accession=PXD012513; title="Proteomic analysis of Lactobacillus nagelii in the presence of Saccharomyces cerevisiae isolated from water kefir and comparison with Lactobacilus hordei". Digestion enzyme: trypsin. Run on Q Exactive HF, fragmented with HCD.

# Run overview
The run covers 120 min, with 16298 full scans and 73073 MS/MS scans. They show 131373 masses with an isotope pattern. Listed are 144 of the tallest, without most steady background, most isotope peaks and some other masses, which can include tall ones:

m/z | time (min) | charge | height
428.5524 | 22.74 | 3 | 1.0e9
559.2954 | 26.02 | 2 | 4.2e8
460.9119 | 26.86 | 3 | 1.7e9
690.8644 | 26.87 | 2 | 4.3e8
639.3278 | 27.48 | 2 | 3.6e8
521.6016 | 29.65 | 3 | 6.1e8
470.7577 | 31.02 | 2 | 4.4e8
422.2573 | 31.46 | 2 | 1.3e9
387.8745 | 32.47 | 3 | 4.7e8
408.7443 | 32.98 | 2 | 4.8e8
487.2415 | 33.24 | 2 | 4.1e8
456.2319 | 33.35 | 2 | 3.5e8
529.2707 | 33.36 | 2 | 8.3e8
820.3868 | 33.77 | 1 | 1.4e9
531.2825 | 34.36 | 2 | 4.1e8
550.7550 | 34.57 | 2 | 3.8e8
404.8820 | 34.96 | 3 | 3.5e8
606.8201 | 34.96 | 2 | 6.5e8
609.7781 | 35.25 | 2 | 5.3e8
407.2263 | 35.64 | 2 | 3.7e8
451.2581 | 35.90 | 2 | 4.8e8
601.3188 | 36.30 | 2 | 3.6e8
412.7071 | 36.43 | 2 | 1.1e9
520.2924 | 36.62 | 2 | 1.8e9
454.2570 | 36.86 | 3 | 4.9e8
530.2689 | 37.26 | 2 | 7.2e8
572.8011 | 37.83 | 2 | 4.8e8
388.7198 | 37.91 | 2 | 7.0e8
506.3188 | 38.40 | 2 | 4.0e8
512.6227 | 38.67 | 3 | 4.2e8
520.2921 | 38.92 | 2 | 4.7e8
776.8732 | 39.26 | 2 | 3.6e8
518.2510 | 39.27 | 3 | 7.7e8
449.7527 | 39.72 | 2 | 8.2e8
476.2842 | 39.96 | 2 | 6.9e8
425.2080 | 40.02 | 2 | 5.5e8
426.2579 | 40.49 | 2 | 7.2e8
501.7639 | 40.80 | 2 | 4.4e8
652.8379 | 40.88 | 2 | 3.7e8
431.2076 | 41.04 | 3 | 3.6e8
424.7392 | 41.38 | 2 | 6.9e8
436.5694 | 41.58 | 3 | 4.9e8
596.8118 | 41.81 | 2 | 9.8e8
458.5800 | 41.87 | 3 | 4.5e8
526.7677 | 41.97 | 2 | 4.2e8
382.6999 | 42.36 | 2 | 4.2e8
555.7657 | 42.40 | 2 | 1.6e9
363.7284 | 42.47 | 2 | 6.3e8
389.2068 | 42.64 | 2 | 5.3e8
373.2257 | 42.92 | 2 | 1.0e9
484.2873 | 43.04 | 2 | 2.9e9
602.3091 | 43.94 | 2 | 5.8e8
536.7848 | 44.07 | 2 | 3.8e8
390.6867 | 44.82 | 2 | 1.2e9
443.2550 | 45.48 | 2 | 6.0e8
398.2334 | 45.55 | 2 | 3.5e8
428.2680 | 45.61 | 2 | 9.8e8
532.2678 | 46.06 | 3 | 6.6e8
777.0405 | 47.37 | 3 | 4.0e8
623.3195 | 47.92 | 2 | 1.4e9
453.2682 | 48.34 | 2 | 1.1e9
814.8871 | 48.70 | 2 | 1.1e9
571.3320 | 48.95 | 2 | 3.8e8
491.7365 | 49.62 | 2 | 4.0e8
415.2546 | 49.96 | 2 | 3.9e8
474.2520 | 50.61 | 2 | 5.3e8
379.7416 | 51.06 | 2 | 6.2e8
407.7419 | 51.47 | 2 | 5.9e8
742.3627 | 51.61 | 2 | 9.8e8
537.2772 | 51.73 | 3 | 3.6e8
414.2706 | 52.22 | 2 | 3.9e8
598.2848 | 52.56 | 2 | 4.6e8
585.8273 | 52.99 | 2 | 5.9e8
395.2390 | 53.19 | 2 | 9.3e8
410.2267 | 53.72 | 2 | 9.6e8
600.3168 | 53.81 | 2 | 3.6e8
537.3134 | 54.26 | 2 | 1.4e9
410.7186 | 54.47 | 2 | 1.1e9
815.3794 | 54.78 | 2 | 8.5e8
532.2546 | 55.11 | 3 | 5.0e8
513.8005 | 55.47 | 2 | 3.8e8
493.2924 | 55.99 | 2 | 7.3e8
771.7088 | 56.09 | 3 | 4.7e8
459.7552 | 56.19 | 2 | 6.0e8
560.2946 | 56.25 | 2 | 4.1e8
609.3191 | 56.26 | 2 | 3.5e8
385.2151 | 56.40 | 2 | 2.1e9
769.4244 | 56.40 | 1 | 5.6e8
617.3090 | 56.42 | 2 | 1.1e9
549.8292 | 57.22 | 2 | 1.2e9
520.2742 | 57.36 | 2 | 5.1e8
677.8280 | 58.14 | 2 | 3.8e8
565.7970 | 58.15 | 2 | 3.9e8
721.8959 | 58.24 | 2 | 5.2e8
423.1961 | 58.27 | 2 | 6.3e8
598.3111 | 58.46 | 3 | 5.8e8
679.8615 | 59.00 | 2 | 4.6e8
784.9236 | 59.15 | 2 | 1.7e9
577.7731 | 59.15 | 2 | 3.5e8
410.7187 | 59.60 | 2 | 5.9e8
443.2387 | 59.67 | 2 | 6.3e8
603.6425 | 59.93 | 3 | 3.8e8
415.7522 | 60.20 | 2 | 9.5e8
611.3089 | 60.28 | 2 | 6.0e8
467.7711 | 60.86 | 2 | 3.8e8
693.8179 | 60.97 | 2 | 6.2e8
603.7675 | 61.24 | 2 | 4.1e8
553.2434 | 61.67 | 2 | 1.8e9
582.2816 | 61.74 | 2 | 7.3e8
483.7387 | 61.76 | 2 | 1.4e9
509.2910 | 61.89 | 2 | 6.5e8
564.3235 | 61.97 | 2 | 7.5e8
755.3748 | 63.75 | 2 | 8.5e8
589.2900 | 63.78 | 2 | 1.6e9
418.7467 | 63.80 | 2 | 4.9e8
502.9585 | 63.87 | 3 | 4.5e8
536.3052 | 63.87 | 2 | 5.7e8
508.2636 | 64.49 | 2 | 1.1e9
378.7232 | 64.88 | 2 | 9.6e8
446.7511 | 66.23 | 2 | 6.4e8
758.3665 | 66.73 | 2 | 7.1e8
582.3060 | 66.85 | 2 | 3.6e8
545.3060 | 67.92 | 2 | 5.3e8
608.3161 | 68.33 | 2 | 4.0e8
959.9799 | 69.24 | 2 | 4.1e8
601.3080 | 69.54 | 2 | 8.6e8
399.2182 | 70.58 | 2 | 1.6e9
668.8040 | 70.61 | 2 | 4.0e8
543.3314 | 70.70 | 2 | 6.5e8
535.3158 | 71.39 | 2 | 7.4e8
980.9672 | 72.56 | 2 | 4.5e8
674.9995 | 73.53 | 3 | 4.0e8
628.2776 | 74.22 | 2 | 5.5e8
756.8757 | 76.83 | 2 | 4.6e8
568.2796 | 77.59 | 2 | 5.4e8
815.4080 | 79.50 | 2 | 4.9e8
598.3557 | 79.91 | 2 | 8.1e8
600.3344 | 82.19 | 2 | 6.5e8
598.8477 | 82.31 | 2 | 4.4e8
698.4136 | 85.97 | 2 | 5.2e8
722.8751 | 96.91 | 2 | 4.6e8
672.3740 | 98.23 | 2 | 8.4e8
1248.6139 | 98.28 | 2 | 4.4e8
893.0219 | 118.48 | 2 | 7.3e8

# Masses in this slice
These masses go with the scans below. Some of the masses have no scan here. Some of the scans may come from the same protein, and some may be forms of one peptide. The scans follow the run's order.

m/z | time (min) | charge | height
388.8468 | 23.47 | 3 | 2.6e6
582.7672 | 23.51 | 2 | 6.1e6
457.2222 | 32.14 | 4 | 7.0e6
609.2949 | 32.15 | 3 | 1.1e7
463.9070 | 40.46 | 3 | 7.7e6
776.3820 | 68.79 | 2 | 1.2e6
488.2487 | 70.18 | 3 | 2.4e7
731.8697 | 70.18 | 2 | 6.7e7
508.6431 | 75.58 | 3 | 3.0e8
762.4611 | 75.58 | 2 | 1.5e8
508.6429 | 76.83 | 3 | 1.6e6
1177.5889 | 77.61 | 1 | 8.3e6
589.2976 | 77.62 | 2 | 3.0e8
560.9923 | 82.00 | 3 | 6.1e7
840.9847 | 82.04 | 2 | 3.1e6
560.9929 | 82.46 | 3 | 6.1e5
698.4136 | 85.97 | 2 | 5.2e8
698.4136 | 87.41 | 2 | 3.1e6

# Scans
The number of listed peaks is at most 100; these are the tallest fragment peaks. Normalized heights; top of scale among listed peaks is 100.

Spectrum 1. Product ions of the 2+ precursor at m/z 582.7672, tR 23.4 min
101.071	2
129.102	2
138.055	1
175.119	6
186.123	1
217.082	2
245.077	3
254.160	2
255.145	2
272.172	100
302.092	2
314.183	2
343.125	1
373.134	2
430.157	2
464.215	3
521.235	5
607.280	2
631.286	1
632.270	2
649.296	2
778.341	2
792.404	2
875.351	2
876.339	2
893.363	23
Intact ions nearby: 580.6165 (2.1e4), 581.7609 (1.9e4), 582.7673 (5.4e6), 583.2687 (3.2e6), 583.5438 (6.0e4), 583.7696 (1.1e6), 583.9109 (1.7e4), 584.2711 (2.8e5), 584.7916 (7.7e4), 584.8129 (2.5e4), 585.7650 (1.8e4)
Peak assignments: 175.119 = y1, 272.172 = y2, 607.280 = y5, 792.404 = y7, 245.077 = b2, 373.134 = b3, 430.157 = b4, 778.341 = b7, 893.363 = b8, 254.160 = y2-H2O, 255.145 = y2-NH3, 875.351 = b8-H2O, 876.339 = b8-NH3, 217.082 = a2, 186.123 = internal GK, 314.183 = internal QGK, 464.215 = internal KGYD, 101.071 = immonium Q
Suggested sequence: DEQGKGYDPR
Confidence: confident
From: Fructose-1,6-bisphosphate aldolase, class II (BSQ49_08535, A0A3Q8CKL4, Liquorilactobacillus hordei)

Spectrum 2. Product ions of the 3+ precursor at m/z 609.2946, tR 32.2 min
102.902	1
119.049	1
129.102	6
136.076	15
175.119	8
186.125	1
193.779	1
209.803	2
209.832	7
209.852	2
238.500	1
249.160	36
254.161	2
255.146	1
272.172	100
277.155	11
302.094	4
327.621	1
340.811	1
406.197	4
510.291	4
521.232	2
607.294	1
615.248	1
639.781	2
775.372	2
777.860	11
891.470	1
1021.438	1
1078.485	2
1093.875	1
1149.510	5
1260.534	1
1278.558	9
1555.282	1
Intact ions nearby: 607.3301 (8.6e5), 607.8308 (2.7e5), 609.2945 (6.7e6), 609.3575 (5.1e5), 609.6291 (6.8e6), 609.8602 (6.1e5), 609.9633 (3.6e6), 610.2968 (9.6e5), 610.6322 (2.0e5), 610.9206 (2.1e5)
Peak assignments: 175.119 = y1, 272.172 = y2, 775.372 = y14++, 277.155 = b2, 406.197 = b3, 777.860 = b14++, 254.161 = y2-H2O, 255.146 = y2-NH3, 249.160 = a2, 186.125 = internal GK, 136.076 = immonium Y
Suggested sequence: YIEAGKDEQGKGYDPR
Confidence: probable
From: Fructose-1,6-bisphosphate aldolase, class II (BSQ49_08535, A0A3Q8CKL4, Liquorilactobacillus hordei)

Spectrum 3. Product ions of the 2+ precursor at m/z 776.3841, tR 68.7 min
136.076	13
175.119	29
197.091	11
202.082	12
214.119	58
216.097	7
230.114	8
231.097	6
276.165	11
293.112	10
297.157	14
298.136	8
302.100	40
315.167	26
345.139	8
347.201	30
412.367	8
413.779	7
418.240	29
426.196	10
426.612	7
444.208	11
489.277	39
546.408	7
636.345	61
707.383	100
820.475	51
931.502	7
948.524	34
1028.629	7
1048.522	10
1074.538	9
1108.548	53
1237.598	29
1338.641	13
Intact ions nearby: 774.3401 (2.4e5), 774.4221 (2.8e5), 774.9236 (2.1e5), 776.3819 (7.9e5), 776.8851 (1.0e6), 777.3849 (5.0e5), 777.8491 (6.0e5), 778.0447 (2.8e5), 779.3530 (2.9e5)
Peak assignments: 175.119 = y1, 276.165 = y2, 347.201 = y3, 418.240 = y4, 489.277 = y5, 636.345 = y6, 707.383 = y7, 820.475 = y8, 948.524 = y9, 1108.548 = y10, 1237.598 = y11, 1338.641 = y12, 214.119 = b2, 315.167 = b3, 444.208 = b4, 931.502 = y9-NH3, 197.091 = b2-NH3, 297.157 = b3-H2O, 298.136 = b3-NH3, 426.196 = b4-H2O, 216.097 = internal NT, 231.097 = internal TE, 345.139 = internal NTE
Suggested sequence: VNTEC[+57.0215]QLAFAAATR
Confidence: confident
From: Fructose-1,6-bisphosphate aldolase, class II (BSQ49_08535, A0A3Q8CKL4, Liquorilactobacillus hordei)

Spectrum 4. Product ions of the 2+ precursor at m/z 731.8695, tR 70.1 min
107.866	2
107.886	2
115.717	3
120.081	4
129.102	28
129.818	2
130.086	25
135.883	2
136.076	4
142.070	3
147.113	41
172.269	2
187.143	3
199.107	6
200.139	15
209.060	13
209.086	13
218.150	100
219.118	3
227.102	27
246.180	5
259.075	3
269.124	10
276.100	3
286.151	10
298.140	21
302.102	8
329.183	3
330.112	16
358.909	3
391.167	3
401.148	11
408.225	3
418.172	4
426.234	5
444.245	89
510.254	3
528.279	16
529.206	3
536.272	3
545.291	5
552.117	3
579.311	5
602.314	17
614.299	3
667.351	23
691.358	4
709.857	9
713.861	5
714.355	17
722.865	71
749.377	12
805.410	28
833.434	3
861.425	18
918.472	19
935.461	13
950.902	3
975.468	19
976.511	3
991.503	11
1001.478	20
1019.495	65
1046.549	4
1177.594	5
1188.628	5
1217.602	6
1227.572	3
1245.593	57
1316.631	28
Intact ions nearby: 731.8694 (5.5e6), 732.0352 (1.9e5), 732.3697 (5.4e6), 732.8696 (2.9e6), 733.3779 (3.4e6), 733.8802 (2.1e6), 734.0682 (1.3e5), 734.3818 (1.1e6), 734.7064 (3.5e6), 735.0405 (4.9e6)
Peak assignments: 147.113 = y1, 218.150 = y2, 444.245 = y4, 545.291 = y5, 602.314 = y6, 749.377 = y7, 935.461 = y8, 1177.594 = y10, 667.351 = y11++, 286.151 = b2, 528.279 = b4, 714.355 = b5, 861.425 = b6, 1019.495 = b8, 510.254 = b8++, 1245.593 = b10, 1316.631 = b11, 129.102 = y1-H2O, 130.086 = y1-NH3, 200.139 = y2-H2O, 329.183 = y3-H2O, 426.234 = y4-H2O, 269.124 = b2-NH3, 1001.478 = b8-H2O, 1227.572 = b10-H2O, 614.299 = b10-H2O++, 833.434 = a6, 991.503 = a8, 1217.602 = a10, 722.865 = prec-H2O++, 199.107 = internal TP, 227.102 = internal PE, 298.140 = internal PEA, 120.081 = immonium F
Suggested sequence: ERIEWFGTPEAK
Confidence: confident
From: Fructose-1,6-bisphosphate aldolase, class II (BSQ49_08535, A0A3Q8CKL4, Liquorilactobacillus hordei)

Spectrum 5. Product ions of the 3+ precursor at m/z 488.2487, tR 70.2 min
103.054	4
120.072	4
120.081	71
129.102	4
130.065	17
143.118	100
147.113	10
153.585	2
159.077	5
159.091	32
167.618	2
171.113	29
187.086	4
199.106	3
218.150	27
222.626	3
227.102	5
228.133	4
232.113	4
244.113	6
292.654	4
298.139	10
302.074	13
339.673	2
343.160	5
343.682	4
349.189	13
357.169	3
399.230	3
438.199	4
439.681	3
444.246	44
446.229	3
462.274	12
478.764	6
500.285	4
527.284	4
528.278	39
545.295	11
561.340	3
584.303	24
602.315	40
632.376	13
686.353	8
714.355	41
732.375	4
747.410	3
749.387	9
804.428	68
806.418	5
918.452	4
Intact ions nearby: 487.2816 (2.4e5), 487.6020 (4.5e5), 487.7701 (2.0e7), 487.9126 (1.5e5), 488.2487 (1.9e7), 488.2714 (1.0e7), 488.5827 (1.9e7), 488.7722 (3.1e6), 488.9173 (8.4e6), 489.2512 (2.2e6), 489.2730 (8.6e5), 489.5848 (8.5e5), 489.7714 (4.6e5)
Same neutral mass as scan 4, in a different charge state and at about the same time. The peaks in common include that scan's b4, b5, y1, y2, y4, y5, y6 and y7.
Peak assignments: 147.113 = y1, 218.150 = y2, 444.246 = y4, 222.626 = y4++, 545.295 = y5, 602.315 = y6, 749.387 = y7, 399.230 = b3, 528.278 = b4, 714.355 = b5, 918.452 = b7, 129.102 = y1-H2O, 527.284 = y5-H2O, 584.303 = y6-H2O, 292.654 = y6-H2O++, 500.285 = a4, 159.077 = internal GT, 199.106 = internal TP, 227.102 = internal PE, 298.139 = internal PEA, 120.081 = immonium F, 159.091 = immonium W
Suggested sequence: ERIEWFGTPEAK
Confidence: confident
From: Fructose-1,6-bisphosphate aldolase, class II (BSQ49_08535, A0A3Q8CKL4, Liquorilactobacillus hordei)
Probable second peptide in the scan: GLGDAVLMAK, 2+, precursor 487.77. Ions: 171.113 = b2, 228.133 = b3, 343.160 = b4, 349.189 = y3, 462.274 = y4, 561.340 = y5, 632.376 = y6, 747.410 = y7, 804.428 = y8

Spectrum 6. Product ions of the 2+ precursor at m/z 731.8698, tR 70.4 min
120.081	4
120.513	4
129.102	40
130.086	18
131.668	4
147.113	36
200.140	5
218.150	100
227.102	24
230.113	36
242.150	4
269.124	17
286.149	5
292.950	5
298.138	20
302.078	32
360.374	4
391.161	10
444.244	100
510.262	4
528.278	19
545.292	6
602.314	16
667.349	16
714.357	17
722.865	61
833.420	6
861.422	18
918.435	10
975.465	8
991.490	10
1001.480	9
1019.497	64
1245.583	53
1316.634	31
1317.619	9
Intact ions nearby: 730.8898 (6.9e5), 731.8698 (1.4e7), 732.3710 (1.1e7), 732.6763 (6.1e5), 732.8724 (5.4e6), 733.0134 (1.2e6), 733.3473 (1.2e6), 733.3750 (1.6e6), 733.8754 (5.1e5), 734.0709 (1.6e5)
The same precursor as scan 4 and at about the same time. Recurring here: scan 4's b10, b11, y1, y2, y4, y5, y6 and y11++.
Peak assignments: 147.113 = y1, 218.150 = y2, 444.244 = y4, 545.292 = y5, 602.314 = y6, 667.349 = y11++, 286.149 = b2, 528.278 = b4, 714.357 = b5, 861.422 = b6, 918.435 = b7, 1019.497 = b8, 1245.583 = b10, 1316.634 = b11, 129.102 = y1-H2O, 130.086 = y1-NH3, 200.140 = y2-H2O, 269.124 = b2-NH3, 510.262 = b4-H2O, 1001.480 = b8-H2O, 722.865 = prec-H2O++, 227.102 = internal PE, 298.138 = internal PEA, 120.081 = immonium F
Suggested sequence: ERIEWFGTPEAK
Confidence: confident
From: Fructose-1,6-bisphosphate aldolase, class II (BSQ49_08535, A0A3Q8CKL4, Liquorilactobacillus hordei)

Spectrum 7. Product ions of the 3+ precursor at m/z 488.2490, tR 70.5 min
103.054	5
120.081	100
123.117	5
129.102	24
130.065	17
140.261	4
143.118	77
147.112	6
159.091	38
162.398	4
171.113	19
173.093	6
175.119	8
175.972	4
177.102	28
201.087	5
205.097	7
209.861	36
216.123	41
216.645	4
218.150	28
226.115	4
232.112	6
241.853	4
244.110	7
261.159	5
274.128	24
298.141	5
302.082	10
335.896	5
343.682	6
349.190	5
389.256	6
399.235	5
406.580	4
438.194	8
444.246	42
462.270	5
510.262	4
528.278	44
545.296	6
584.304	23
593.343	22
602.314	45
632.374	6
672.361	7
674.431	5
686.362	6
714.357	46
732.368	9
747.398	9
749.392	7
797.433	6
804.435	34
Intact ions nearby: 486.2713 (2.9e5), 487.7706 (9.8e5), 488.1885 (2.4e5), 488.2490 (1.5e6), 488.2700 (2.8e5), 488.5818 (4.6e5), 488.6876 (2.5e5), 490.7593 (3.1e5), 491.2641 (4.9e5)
Same neutral mass as scan 6, in a different charge state and at about the same time. The peaks in common include scan 6's b4, b5, y1, y2, y4, y5 and y6.
Peak assignments: 147.112 = y1, 218.150 = y2, 444.246 = y4, 545.296 = y5, 602.314 = y6, 399.235 = b3, 528.278 = b4, 714.357 = b5, 129.102 = y1-H2O, 584.304 = y6-H2O, 510.262 = b4-H2O, 686.362 = a5, 173.093 = internal EA-CO, 177.102 = internal FG-CO, 201.087 = internal EA, 205.097 = internal FG, 298.141 = internal PEA, 120.081 = immonium F, 159.091 = immonium W
Suggested sequence: ERIEWFGTPEAK
Confidence: confident
From: Fructose-1,6-bisphosphate aldolase, class II (BSQ49_08535, A0A3Q8CKL4, Liquorilactobacillus hordei)

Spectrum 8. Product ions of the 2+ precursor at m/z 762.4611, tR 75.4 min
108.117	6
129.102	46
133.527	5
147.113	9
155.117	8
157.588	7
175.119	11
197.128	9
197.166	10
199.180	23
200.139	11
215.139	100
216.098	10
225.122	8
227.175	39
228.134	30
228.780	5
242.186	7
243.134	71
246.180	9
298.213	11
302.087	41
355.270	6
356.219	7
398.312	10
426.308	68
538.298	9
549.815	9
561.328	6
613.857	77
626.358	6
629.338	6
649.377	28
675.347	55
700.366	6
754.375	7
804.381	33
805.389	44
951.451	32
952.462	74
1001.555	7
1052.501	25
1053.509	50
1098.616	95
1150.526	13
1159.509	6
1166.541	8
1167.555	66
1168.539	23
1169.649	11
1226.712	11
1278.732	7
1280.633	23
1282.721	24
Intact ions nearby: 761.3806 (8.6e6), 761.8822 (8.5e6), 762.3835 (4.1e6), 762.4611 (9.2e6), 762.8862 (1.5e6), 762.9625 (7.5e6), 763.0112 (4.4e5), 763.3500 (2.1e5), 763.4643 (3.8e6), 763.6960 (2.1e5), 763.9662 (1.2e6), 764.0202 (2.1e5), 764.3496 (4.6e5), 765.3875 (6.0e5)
Peak assignments: 147.113 = y1, 246.180 = y2, 561.328 = y5, 1001.555 = y10, 1098.616 = y11, 549.815 = y11++, 1169.649 = y12, 1282.721 = y13, 242.186 = b2, 355.270 = b3, 426.308 = b4, 1278.732 = b13, 129.102 = y1-H2O, 398.312 = a4
Suggested sequence: KLLAPGAQAITDVVK
Confidence: confident
From: Fructose-1,6-bisphosphate aldolase, class II (BSQ49_08535, A0A3Q8CKL4, Liquorilactobacillus hordei)

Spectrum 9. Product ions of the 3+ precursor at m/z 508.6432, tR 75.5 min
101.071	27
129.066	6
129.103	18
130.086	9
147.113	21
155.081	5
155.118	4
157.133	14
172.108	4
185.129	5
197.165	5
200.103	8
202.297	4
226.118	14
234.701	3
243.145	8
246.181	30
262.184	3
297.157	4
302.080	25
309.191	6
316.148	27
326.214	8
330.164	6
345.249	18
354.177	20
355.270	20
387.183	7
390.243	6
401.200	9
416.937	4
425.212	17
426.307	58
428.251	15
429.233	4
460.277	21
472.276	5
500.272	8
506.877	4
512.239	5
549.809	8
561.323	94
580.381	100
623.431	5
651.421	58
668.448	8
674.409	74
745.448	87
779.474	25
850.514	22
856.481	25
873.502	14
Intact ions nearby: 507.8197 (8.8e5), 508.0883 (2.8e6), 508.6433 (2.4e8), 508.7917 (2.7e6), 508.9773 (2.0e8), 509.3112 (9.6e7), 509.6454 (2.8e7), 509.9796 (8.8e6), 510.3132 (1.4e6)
Same neutral mass as scan 8, at another charge and at about the same time. Recurring here: that scan's b3, b4, y1, y2, y5 and y11++.
Peak assignments: 147.113 = y1, 246.181 = y2, 345.249 = y3, 460.277 = y4, 561.323 = y5, 674.409 = y6, 745.448 = y7, 873.502 = y8, 549.809 = y11++, 355.270 = b3, 426.307 = b4, 262.184 = b5++, 580.381 = b6, 651.421 = b7, 326.214 = b7++, 779.474 = b8, 390.243 = b8++, 850.514 = b9, 129.103 = y1-H2O, 130.086 = y1-NH3, 856.481 = y8-NH3, 428.251 = y8-H2O++, 129.066 = internal GA, 155.081 = internal PG, 157.133 = internal LA-CO, 172.108 = internal AQ-CO, 185.129 = internal LA, 200.103 = internal AQ, 226.118 = internal APG, 297.157 = internal APGA, 316.148 = internal TDV, 330.164 = internal ITD, 354.177 = internal PGAQ, 401.200 = internal AITD, 425.212 = internal PGAQA, 429.233 = internal ITDV, 101.071 = immonium Q
Suggested sequence: KLLAPGAQAITDVVK
Confidence: confident
From: Fructose-1,6-bisphosphate aldolase, class II (BSQ49_08535, A0A3Q8CKL4, Liquorilactobacillus hordei)

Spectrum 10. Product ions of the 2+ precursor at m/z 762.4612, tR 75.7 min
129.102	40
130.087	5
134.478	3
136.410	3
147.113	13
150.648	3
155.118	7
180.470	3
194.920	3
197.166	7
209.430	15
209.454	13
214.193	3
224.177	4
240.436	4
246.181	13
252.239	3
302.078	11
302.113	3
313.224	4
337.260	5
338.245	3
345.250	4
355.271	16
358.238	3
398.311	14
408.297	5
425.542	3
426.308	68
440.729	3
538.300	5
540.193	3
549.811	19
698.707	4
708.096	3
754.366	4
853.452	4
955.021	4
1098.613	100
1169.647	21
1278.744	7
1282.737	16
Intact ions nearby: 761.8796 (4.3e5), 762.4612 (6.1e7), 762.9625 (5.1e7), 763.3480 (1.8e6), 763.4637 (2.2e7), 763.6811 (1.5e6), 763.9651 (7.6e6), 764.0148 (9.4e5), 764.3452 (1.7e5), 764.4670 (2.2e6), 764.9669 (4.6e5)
Same neutral mass as scan 9, in a different charge state and at about the same time. Shared peaks include scan 9's b3, b4, y1, y2, y3 and y11++.
Peak assignments: 147.113 = y1, 246.181 = y2, 345.250 = y3, 1098.613 = y11, 549.811 = y11++, 1169.647 = y12, 1282.737 = y13, 355.271 = b3, 426.308 = b4, 1278.744 = b13, 129.102 = y1-H2O, 130.087 = y1-NH3, 224.177 = b2-H2O, 337.260 = b3-H2O, 338.245 = b3-NH3, 408.297 = b4-H2O, 214.193 = a2, 398.311 = a4, 538.300 = internal PGAQAI
Suggested sequence: KLLAPGAQAITDVVK
Confidence: probable
From: Fructose-1,6-bisphosphate aldolase, class II (BSQ49_08535, A0A3Q8CKL4, Liquorilactobacillus hordei)

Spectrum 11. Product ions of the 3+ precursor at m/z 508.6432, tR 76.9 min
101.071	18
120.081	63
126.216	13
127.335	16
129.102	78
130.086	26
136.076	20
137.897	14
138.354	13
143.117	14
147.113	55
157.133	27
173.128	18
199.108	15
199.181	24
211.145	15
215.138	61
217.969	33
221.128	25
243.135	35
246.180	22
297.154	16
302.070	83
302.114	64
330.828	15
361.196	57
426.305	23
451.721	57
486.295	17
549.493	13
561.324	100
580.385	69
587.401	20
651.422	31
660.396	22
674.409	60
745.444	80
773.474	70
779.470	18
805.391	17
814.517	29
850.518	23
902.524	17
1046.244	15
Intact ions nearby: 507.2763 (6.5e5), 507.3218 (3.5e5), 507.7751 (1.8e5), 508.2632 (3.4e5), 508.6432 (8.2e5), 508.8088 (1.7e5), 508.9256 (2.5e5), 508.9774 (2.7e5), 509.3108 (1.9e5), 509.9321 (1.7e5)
Same precursor as scan 9. Recurring here: that scan's b7, b8, b9, y1, y2, y5, y6 and y7.
Peak assignments: 147.113 = y1, 246.180 = y2, 173.128 = y3++, 561.324 = y5, 674.409 = y6, 745.444 = y7, 426.305 = b4, 580.385 = b6, 651.422 = b7, 779.470 = b8, 850.518 = b9, 129.102 = y1-H2O, 130.086 = y1-NH3, 297.154 = internal APGA, 101.071 = immonium Q
Suggested sequence: KLLAPGAQAITDVVK
Confidence: confident
From: Fructose-1,6-bisphosphate aldolase, class II (BSQ49_08535, A0A3Q8CKL4, Liquorilactobacillus hordei)

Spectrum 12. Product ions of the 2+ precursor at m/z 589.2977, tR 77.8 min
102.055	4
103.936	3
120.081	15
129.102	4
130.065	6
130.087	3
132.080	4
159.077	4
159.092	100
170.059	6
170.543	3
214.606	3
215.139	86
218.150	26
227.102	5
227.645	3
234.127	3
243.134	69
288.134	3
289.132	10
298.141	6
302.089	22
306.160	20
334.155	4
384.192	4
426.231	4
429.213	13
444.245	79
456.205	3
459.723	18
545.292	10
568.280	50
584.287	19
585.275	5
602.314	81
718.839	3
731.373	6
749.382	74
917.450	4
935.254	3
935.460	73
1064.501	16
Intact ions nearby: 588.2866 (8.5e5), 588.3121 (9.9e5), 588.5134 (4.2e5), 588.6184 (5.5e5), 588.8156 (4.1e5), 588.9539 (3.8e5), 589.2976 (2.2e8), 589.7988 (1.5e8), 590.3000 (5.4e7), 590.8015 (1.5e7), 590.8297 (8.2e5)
Against scan 5, this peptide measures about 285.14 Da lighter. Shared peaks include that scan's y2, y4, y5, y6 and y7. Shifted by that mass: scan 5's b4 to 243.134 (b2 here), b5 to 429.213 (b3 here).
Peak assignments: 218.150 = y2, 444.245 = y4, 545.292 = y5, 602.314 = y6, 749.382 = y7, 935.460 = y8, 1064.501 = y9, 243.134 = b2, 429.213 = b3, 129.102 = y1-H2O, 130.087 = y1-NH3, 426.231 = y4-H2O, 731.373 = y7-H2O, 917.450 = y8-H2O, 459.723 = y8-NH3++, 215.139 = a2, 159.077 = internal GT, 227.102 = internal PE, 298.141 = internal PEA, 306.160 = internal WF-CO, 334.155 = internal WF, 102.055 = immonium E, 120.081 = immonium F, 159.092 = immonium W
Suggested sequence: IEWFGTPEAK
Confidence: confident
From: Fructose-1,6-bisphosphate aldolase, class II (BSQ49_08535, A0A3Q8CKL4, Liquorilactobacillus hordei)

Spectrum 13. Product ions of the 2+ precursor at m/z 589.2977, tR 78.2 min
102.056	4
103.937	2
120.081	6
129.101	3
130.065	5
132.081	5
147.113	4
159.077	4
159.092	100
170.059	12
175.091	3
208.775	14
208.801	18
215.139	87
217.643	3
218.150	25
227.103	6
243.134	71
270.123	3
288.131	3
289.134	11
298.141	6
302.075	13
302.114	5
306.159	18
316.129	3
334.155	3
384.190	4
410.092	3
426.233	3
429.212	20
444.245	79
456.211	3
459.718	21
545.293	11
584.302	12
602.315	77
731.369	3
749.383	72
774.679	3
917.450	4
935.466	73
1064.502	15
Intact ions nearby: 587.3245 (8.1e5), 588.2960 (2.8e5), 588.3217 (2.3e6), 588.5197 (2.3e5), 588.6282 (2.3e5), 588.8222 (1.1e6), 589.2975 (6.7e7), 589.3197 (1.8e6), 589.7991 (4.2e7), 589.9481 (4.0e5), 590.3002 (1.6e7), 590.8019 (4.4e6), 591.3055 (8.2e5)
The same precursor as scan 12 and at about the same time. Shared peaks include that scan's b3, y2, y4, y5, y6, y7, y8 and y9.
Peak assignments: 147.113 = y1, 218.150 = y2, 444.245 = y4, 545.293 = y5, 602.315 = y6, 749.383 = y7, 935.466 = y8, 1064.502 = y9, 243.134 = b2, 429.212 = b3, 129.101 = y1-H2O, 426.233 = y4-H2O, 584.302 = y6-H2O, 731.369 = y7-H2O, 917.450 = y8-H2O, 459.718 = y8-NH3++, 215.139 = a2, 159.077 = internal GT, 227.103 = internal PE, 298.141 = internal PEA, 306.159 = internal WF-CO, 316.129 = internal EW, 334.155 = internal WF, 102.056 = immonium E, 120.081 = immonium F, 159.092 = immonium W
Suggested sequence: IEWFGTPEAK
Confidence: confident
From: Fructose-1,6-bisphosphate aldolase, class II (BSQ49_08535, A0A3Q8CKL4, Liquorilactobacillus hordei)

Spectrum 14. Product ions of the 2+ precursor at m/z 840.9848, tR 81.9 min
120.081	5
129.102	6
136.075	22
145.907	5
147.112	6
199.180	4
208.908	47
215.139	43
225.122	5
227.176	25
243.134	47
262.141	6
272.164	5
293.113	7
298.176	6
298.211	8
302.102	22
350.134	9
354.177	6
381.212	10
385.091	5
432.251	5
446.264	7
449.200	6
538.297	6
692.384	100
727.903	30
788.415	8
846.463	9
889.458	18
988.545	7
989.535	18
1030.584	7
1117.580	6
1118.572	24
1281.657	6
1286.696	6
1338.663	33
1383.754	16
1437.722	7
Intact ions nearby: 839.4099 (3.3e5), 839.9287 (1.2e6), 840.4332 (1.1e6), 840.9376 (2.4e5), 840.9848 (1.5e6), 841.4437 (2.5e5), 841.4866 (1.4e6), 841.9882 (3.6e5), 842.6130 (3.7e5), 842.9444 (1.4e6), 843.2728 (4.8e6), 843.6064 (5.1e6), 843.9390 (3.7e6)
Peak assignments: 432.251 = y3, 846.463 = y7, 1030.584 = y9, 1286.696 = y12, 1383.754 = y13, 692.384 = y13++, 727.903 = y14++, 227.176 = b2, 298.211 = b3, 199.180 = a2, 354.177 = internal PGAQ, 538.297 = internal PGAQAI
Suggested sequence: LLAPGAQAITDVVKER
Confidence: probable
From: Fructose-1,6-bisphosphate aldolase, class II (BSQ49_08535, A0A3Q8CKL4, Liquorilactobacillus hordei)

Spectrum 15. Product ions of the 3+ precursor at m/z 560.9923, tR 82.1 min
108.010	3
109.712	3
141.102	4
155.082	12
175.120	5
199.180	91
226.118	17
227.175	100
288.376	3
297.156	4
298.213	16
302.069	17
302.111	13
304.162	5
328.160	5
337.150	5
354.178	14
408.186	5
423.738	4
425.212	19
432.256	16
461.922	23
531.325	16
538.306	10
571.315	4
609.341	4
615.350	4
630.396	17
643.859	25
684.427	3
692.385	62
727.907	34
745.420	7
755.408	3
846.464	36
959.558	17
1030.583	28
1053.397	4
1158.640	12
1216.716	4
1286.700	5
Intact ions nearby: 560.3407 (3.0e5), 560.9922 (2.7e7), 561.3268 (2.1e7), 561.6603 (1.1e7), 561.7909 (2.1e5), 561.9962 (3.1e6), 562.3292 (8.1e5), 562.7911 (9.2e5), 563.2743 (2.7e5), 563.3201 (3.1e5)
Same neutral mass as scan 14, in a different charge state and at about the same time. Shared peaks include scan 14's b2, b3, y3, y7, y9, y12, y13++ and y14++.
Peak assignments: 175.120 = y1, 304.162 = y2, 432.256 = y3, 531.325 = y4, 630.396 = y5, 745.420 = y6, 846.464 = y7, 423.738 = y7++, 959.558 = y8, 1030.583 = y9, 1158.640 = y10, 615.350 = y11++, 1286.700 = y12, 643.859 = y12++, 692.385 = y13++, 461.922 = y13+++, 727.907 = y14++, 227.175 = b2, 298.213 = b3, 571.315 = y10-NH3++, 199.180 = a2, 155.082 = internal PG, 226.118 = internal APG, 297.156 = internal APGA, 328.160 = internal GAQA, 354.178 = internal PGAQ, 425.212 = internal PGAQA
Suggested sequence: LLAPGAQAITDVVKER
Confidence: confident
From: Fructose-1,6-bisphosphate aldolase, class II (BSQ49_08535, A0A3Q8CKL4, Liquorilactobacillus hordei)

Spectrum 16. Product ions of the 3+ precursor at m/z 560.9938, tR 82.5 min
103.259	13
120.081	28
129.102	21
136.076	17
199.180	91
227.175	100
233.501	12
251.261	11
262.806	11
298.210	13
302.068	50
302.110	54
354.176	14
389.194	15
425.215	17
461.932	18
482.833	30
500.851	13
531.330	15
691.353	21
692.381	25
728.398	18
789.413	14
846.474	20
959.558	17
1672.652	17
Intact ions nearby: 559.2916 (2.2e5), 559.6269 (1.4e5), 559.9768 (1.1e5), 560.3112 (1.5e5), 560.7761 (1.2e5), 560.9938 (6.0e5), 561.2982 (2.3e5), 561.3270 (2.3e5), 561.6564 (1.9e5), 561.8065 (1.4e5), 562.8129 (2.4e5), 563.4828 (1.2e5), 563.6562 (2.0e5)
The same precursor as scan 15 and at about the same time. Recurring here: that scan's b2, b3, y4, y7, y8 and y13++.
Peak assignments: 531.330 = y4, 846.474 = y7, 959.558 = y8, 692.381 = y13++, 227.175 = b2, 298.210 = b3, 728.398 = y6-NH3, 199.180 = a2, 354.176 = internal PGAQ, 425.215 = internal PGAQA
Suggested sequence: LLAPGAQAITDVVKER
Confidence: probable
From: Fructose-1,6-bisphosphate aldolase, class II (BSQ49_08535, A0A3Q8CKL4, Liquorilactobacillus hordei)

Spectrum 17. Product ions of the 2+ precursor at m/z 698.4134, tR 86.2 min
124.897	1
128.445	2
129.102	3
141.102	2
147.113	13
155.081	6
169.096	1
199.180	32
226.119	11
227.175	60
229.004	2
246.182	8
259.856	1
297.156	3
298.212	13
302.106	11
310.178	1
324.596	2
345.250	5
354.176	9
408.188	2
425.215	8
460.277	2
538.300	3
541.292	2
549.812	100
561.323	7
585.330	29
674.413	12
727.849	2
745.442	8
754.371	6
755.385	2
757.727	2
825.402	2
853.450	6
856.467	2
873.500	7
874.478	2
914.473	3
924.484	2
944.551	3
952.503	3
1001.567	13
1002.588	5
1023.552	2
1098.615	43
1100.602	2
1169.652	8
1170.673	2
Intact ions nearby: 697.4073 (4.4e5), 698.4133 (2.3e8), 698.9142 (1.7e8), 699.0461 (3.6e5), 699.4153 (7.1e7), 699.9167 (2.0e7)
Compared with scan 8, the neutral mass is about 128.10 Da lighter. The peaks in common include that scan's y1, y2, y5, y10, y11, y11++ and y12. Shifted by that mass: that scan's b3 to 227.175 (b2 here), b4 to 298.212 (b3 here).
Peak assignments: 147.113 = y1, 246.182 = y2, 345.250 = y3, 460.277 = y4, 561.323 = y5, 674.413 = y6, 745.442 = y7, 873.500 = y8, 1001.567 = y10, 1098.615 = y11, 549.812 = y11++, 1169.652 = y12, 585.330 = y12++, 227.175 = b2, 298.212 = b3, 129.102 = y1-H2O, 541.292 = y11-NH3++, 199.180 = a2, 141.102 = internal AP-CO, 155.081 = internal PG, 169.096 = internal AP, 226.119 = internal APG, 297.156 = internal APGA, 354.176 = internal PGAQ, 425.215 = internal PGAQA, 538.300 = internal PGAQAI
Suggested sequence: LLAPGAQAITDVVK
Confidence: confident
From: Fructose-1,6-bisphosphate aldolase, class II (BSQ49_08535, A0A3Q8CKL4, Liquorilactobacillus hordei)

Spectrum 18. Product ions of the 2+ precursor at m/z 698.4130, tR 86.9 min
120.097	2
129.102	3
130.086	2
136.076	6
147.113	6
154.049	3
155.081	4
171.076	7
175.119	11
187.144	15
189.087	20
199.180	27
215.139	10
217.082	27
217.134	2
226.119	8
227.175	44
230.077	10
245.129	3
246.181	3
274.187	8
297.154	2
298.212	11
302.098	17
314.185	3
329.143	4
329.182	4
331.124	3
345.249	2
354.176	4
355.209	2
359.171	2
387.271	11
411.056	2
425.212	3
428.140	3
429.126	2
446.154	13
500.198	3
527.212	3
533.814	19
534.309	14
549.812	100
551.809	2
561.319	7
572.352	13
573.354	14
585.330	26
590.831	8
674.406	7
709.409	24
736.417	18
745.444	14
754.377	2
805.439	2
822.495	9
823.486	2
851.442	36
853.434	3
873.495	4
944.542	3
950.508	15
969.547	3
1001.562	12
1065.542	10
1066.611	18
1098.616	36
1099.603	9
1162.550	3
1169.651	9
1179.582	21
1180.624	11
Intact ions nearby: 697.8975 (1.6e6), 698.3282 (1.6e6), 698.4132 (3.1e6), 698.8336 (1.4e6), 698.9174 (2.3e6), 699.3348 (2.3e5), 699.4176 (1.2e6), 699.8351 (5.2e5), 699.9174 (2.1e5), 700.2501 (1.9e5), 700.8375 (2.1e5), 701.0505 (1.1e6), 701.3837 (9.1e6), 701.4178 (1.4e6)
The same precursor as scan 17. Shared peaks include scan 17's y6, y7, y8, y10, y11, y11++, y12 and y12++.
Peak assignments: 147.113 = y1, 246.181 = y2, 345.249 = y3, 561.319 = y5, 674.406 = y6, 745.444 = y7, 873.495 = y8, 944.542 = y9, 1001.562 = y10, 1098.616 = y11, 549.812 = y11++, 1169.651 = y12, 585.330 = y12++, 227.175 = b2, 298.212 = b3, 129.102 = y1-H2O, 130.086 = y1-NH3, 199.180 = a2, 226.119 = internal APG, 297.154 = internal APGA, 354.176 = internal PGAQ, 425.212 = internal PGAQA
Suggested sequence: LLAPGAQAITDVVK
Confidence: confident
From: Fructose-1,6-bisphosphate aldolase, class II (BSQ49_08535, A0A3Q8CKL4, Liquorilactobacillus hordei)
Probable second peptide in the scan: TLNPFIHGGLLGR, 2+, precursor 697.90. Ions: 175.119 = y1, 215.139 = b2, 329.182 = b3, 572.352 = y6, 709.409 = y7, 822.495 = y8, 1066.611 = y10

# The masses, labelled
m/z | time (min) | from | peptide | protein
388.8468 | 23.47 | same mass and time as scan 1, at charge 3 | DEQGKGYDPR | Fructose-1,6-bisphosphate aldolase, class II (A0A3Q8CKL4)
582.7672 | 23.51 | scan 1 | DEQGKGYDPR | Fructose-1,6-bisphosphate aldolase, class II (A0A3Q8CKL4)
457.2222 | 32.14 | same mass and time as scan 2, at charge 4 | YIEAGKDEQGKGYDPR | Fructose-1,6-bisphosphate aldolase, class II (A0A3Q8CKL4)
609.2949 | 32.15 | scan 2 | YIEAGKDEQGKGYDPR | Fructose-1,6-bisphosphate aldolase, class II (A0A3Q8CKL4)
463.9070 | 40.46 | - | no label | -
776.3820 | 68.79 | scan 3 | VNTEC[+57.0215]QLAFAAATR | Fructose-1,6-bisphosphate aldolase, class II (A0A3Q8CKL4)
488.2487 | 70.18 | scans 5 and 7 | ERIEWFGTPEAK | Fructose-1,6-bisphosphate aldolase, class II (A0A3Q8CKL4)
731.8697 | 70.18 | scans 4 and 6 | ERIEWFGTPEAK | Fructose-1,6-bisphosphate aldolase, class II (A0A3Q8CKL4)
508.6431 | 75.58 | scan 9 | KLLAPGAQAITDVVK | Fructose-1,6-bisphosphate aldolase, class II (A0A3Q8CKL4)
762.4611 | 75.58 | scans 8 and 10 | KLLAPGAQAITDVVK | Fructose-1,6-bisphosphate aldolase, class II (A0A3Q8CKL4)
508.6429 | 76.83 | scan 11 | KLLAPGAQAITDVVK | Fructose-1,6-bisphosphate aldolase, class II (A0A3Q8CKL4)
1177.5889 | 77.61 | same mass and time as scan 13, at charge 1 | IEWFGTPEAK | Fructose-1,6-bisphosphate aldolase, class II (A0A3Q8CKL4)
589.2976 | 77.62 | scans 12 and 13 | IEWFGTPEAK | Fructose-1,6-bisphosphate aldolase, class II (A0A3Q8CKL4)
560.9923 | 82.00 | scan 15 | LLAPGAQAITDVVKER | Fructose-1,6-bisphosphate aldolase, class II (A0A3Q8CKL4)
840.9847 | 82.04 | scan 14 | LLAPGAQAITDVVKER | Fructose-1,6-bisphosphate aldolase, class II (A0A3Q8CKL4)
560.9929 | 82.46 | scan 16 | LLAPGAQAITDVVKER | Fructose-1,6-bisphosphate aldolase, class II (A0A3Q8CKL4)
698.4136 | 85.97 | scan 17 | LLAPGAQAITDVVK | Fructose-1,6-bisphosphate aldolase, class II (A0A3Q8CKL4)
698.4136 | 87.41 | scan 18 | LLAPGAQAITDVVK | Fructose-1,6-bisphosphate aldolase, class II (A0A3Q8CKL4)

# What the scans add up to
- Scans 1, 2, 3, 4, 5, 6, 7, 8, 9, 10, 11, 12, 13, 14, 15, 16, 17 and 18: 8 peptides of Fructose-1,6-bisphosphate aldolase, class II (BSQ49_08535, A0A3Q8CKL4, Liquorilactobacillus hordei). These scans cover residues 230-243 and 245-287 of its 287 residues.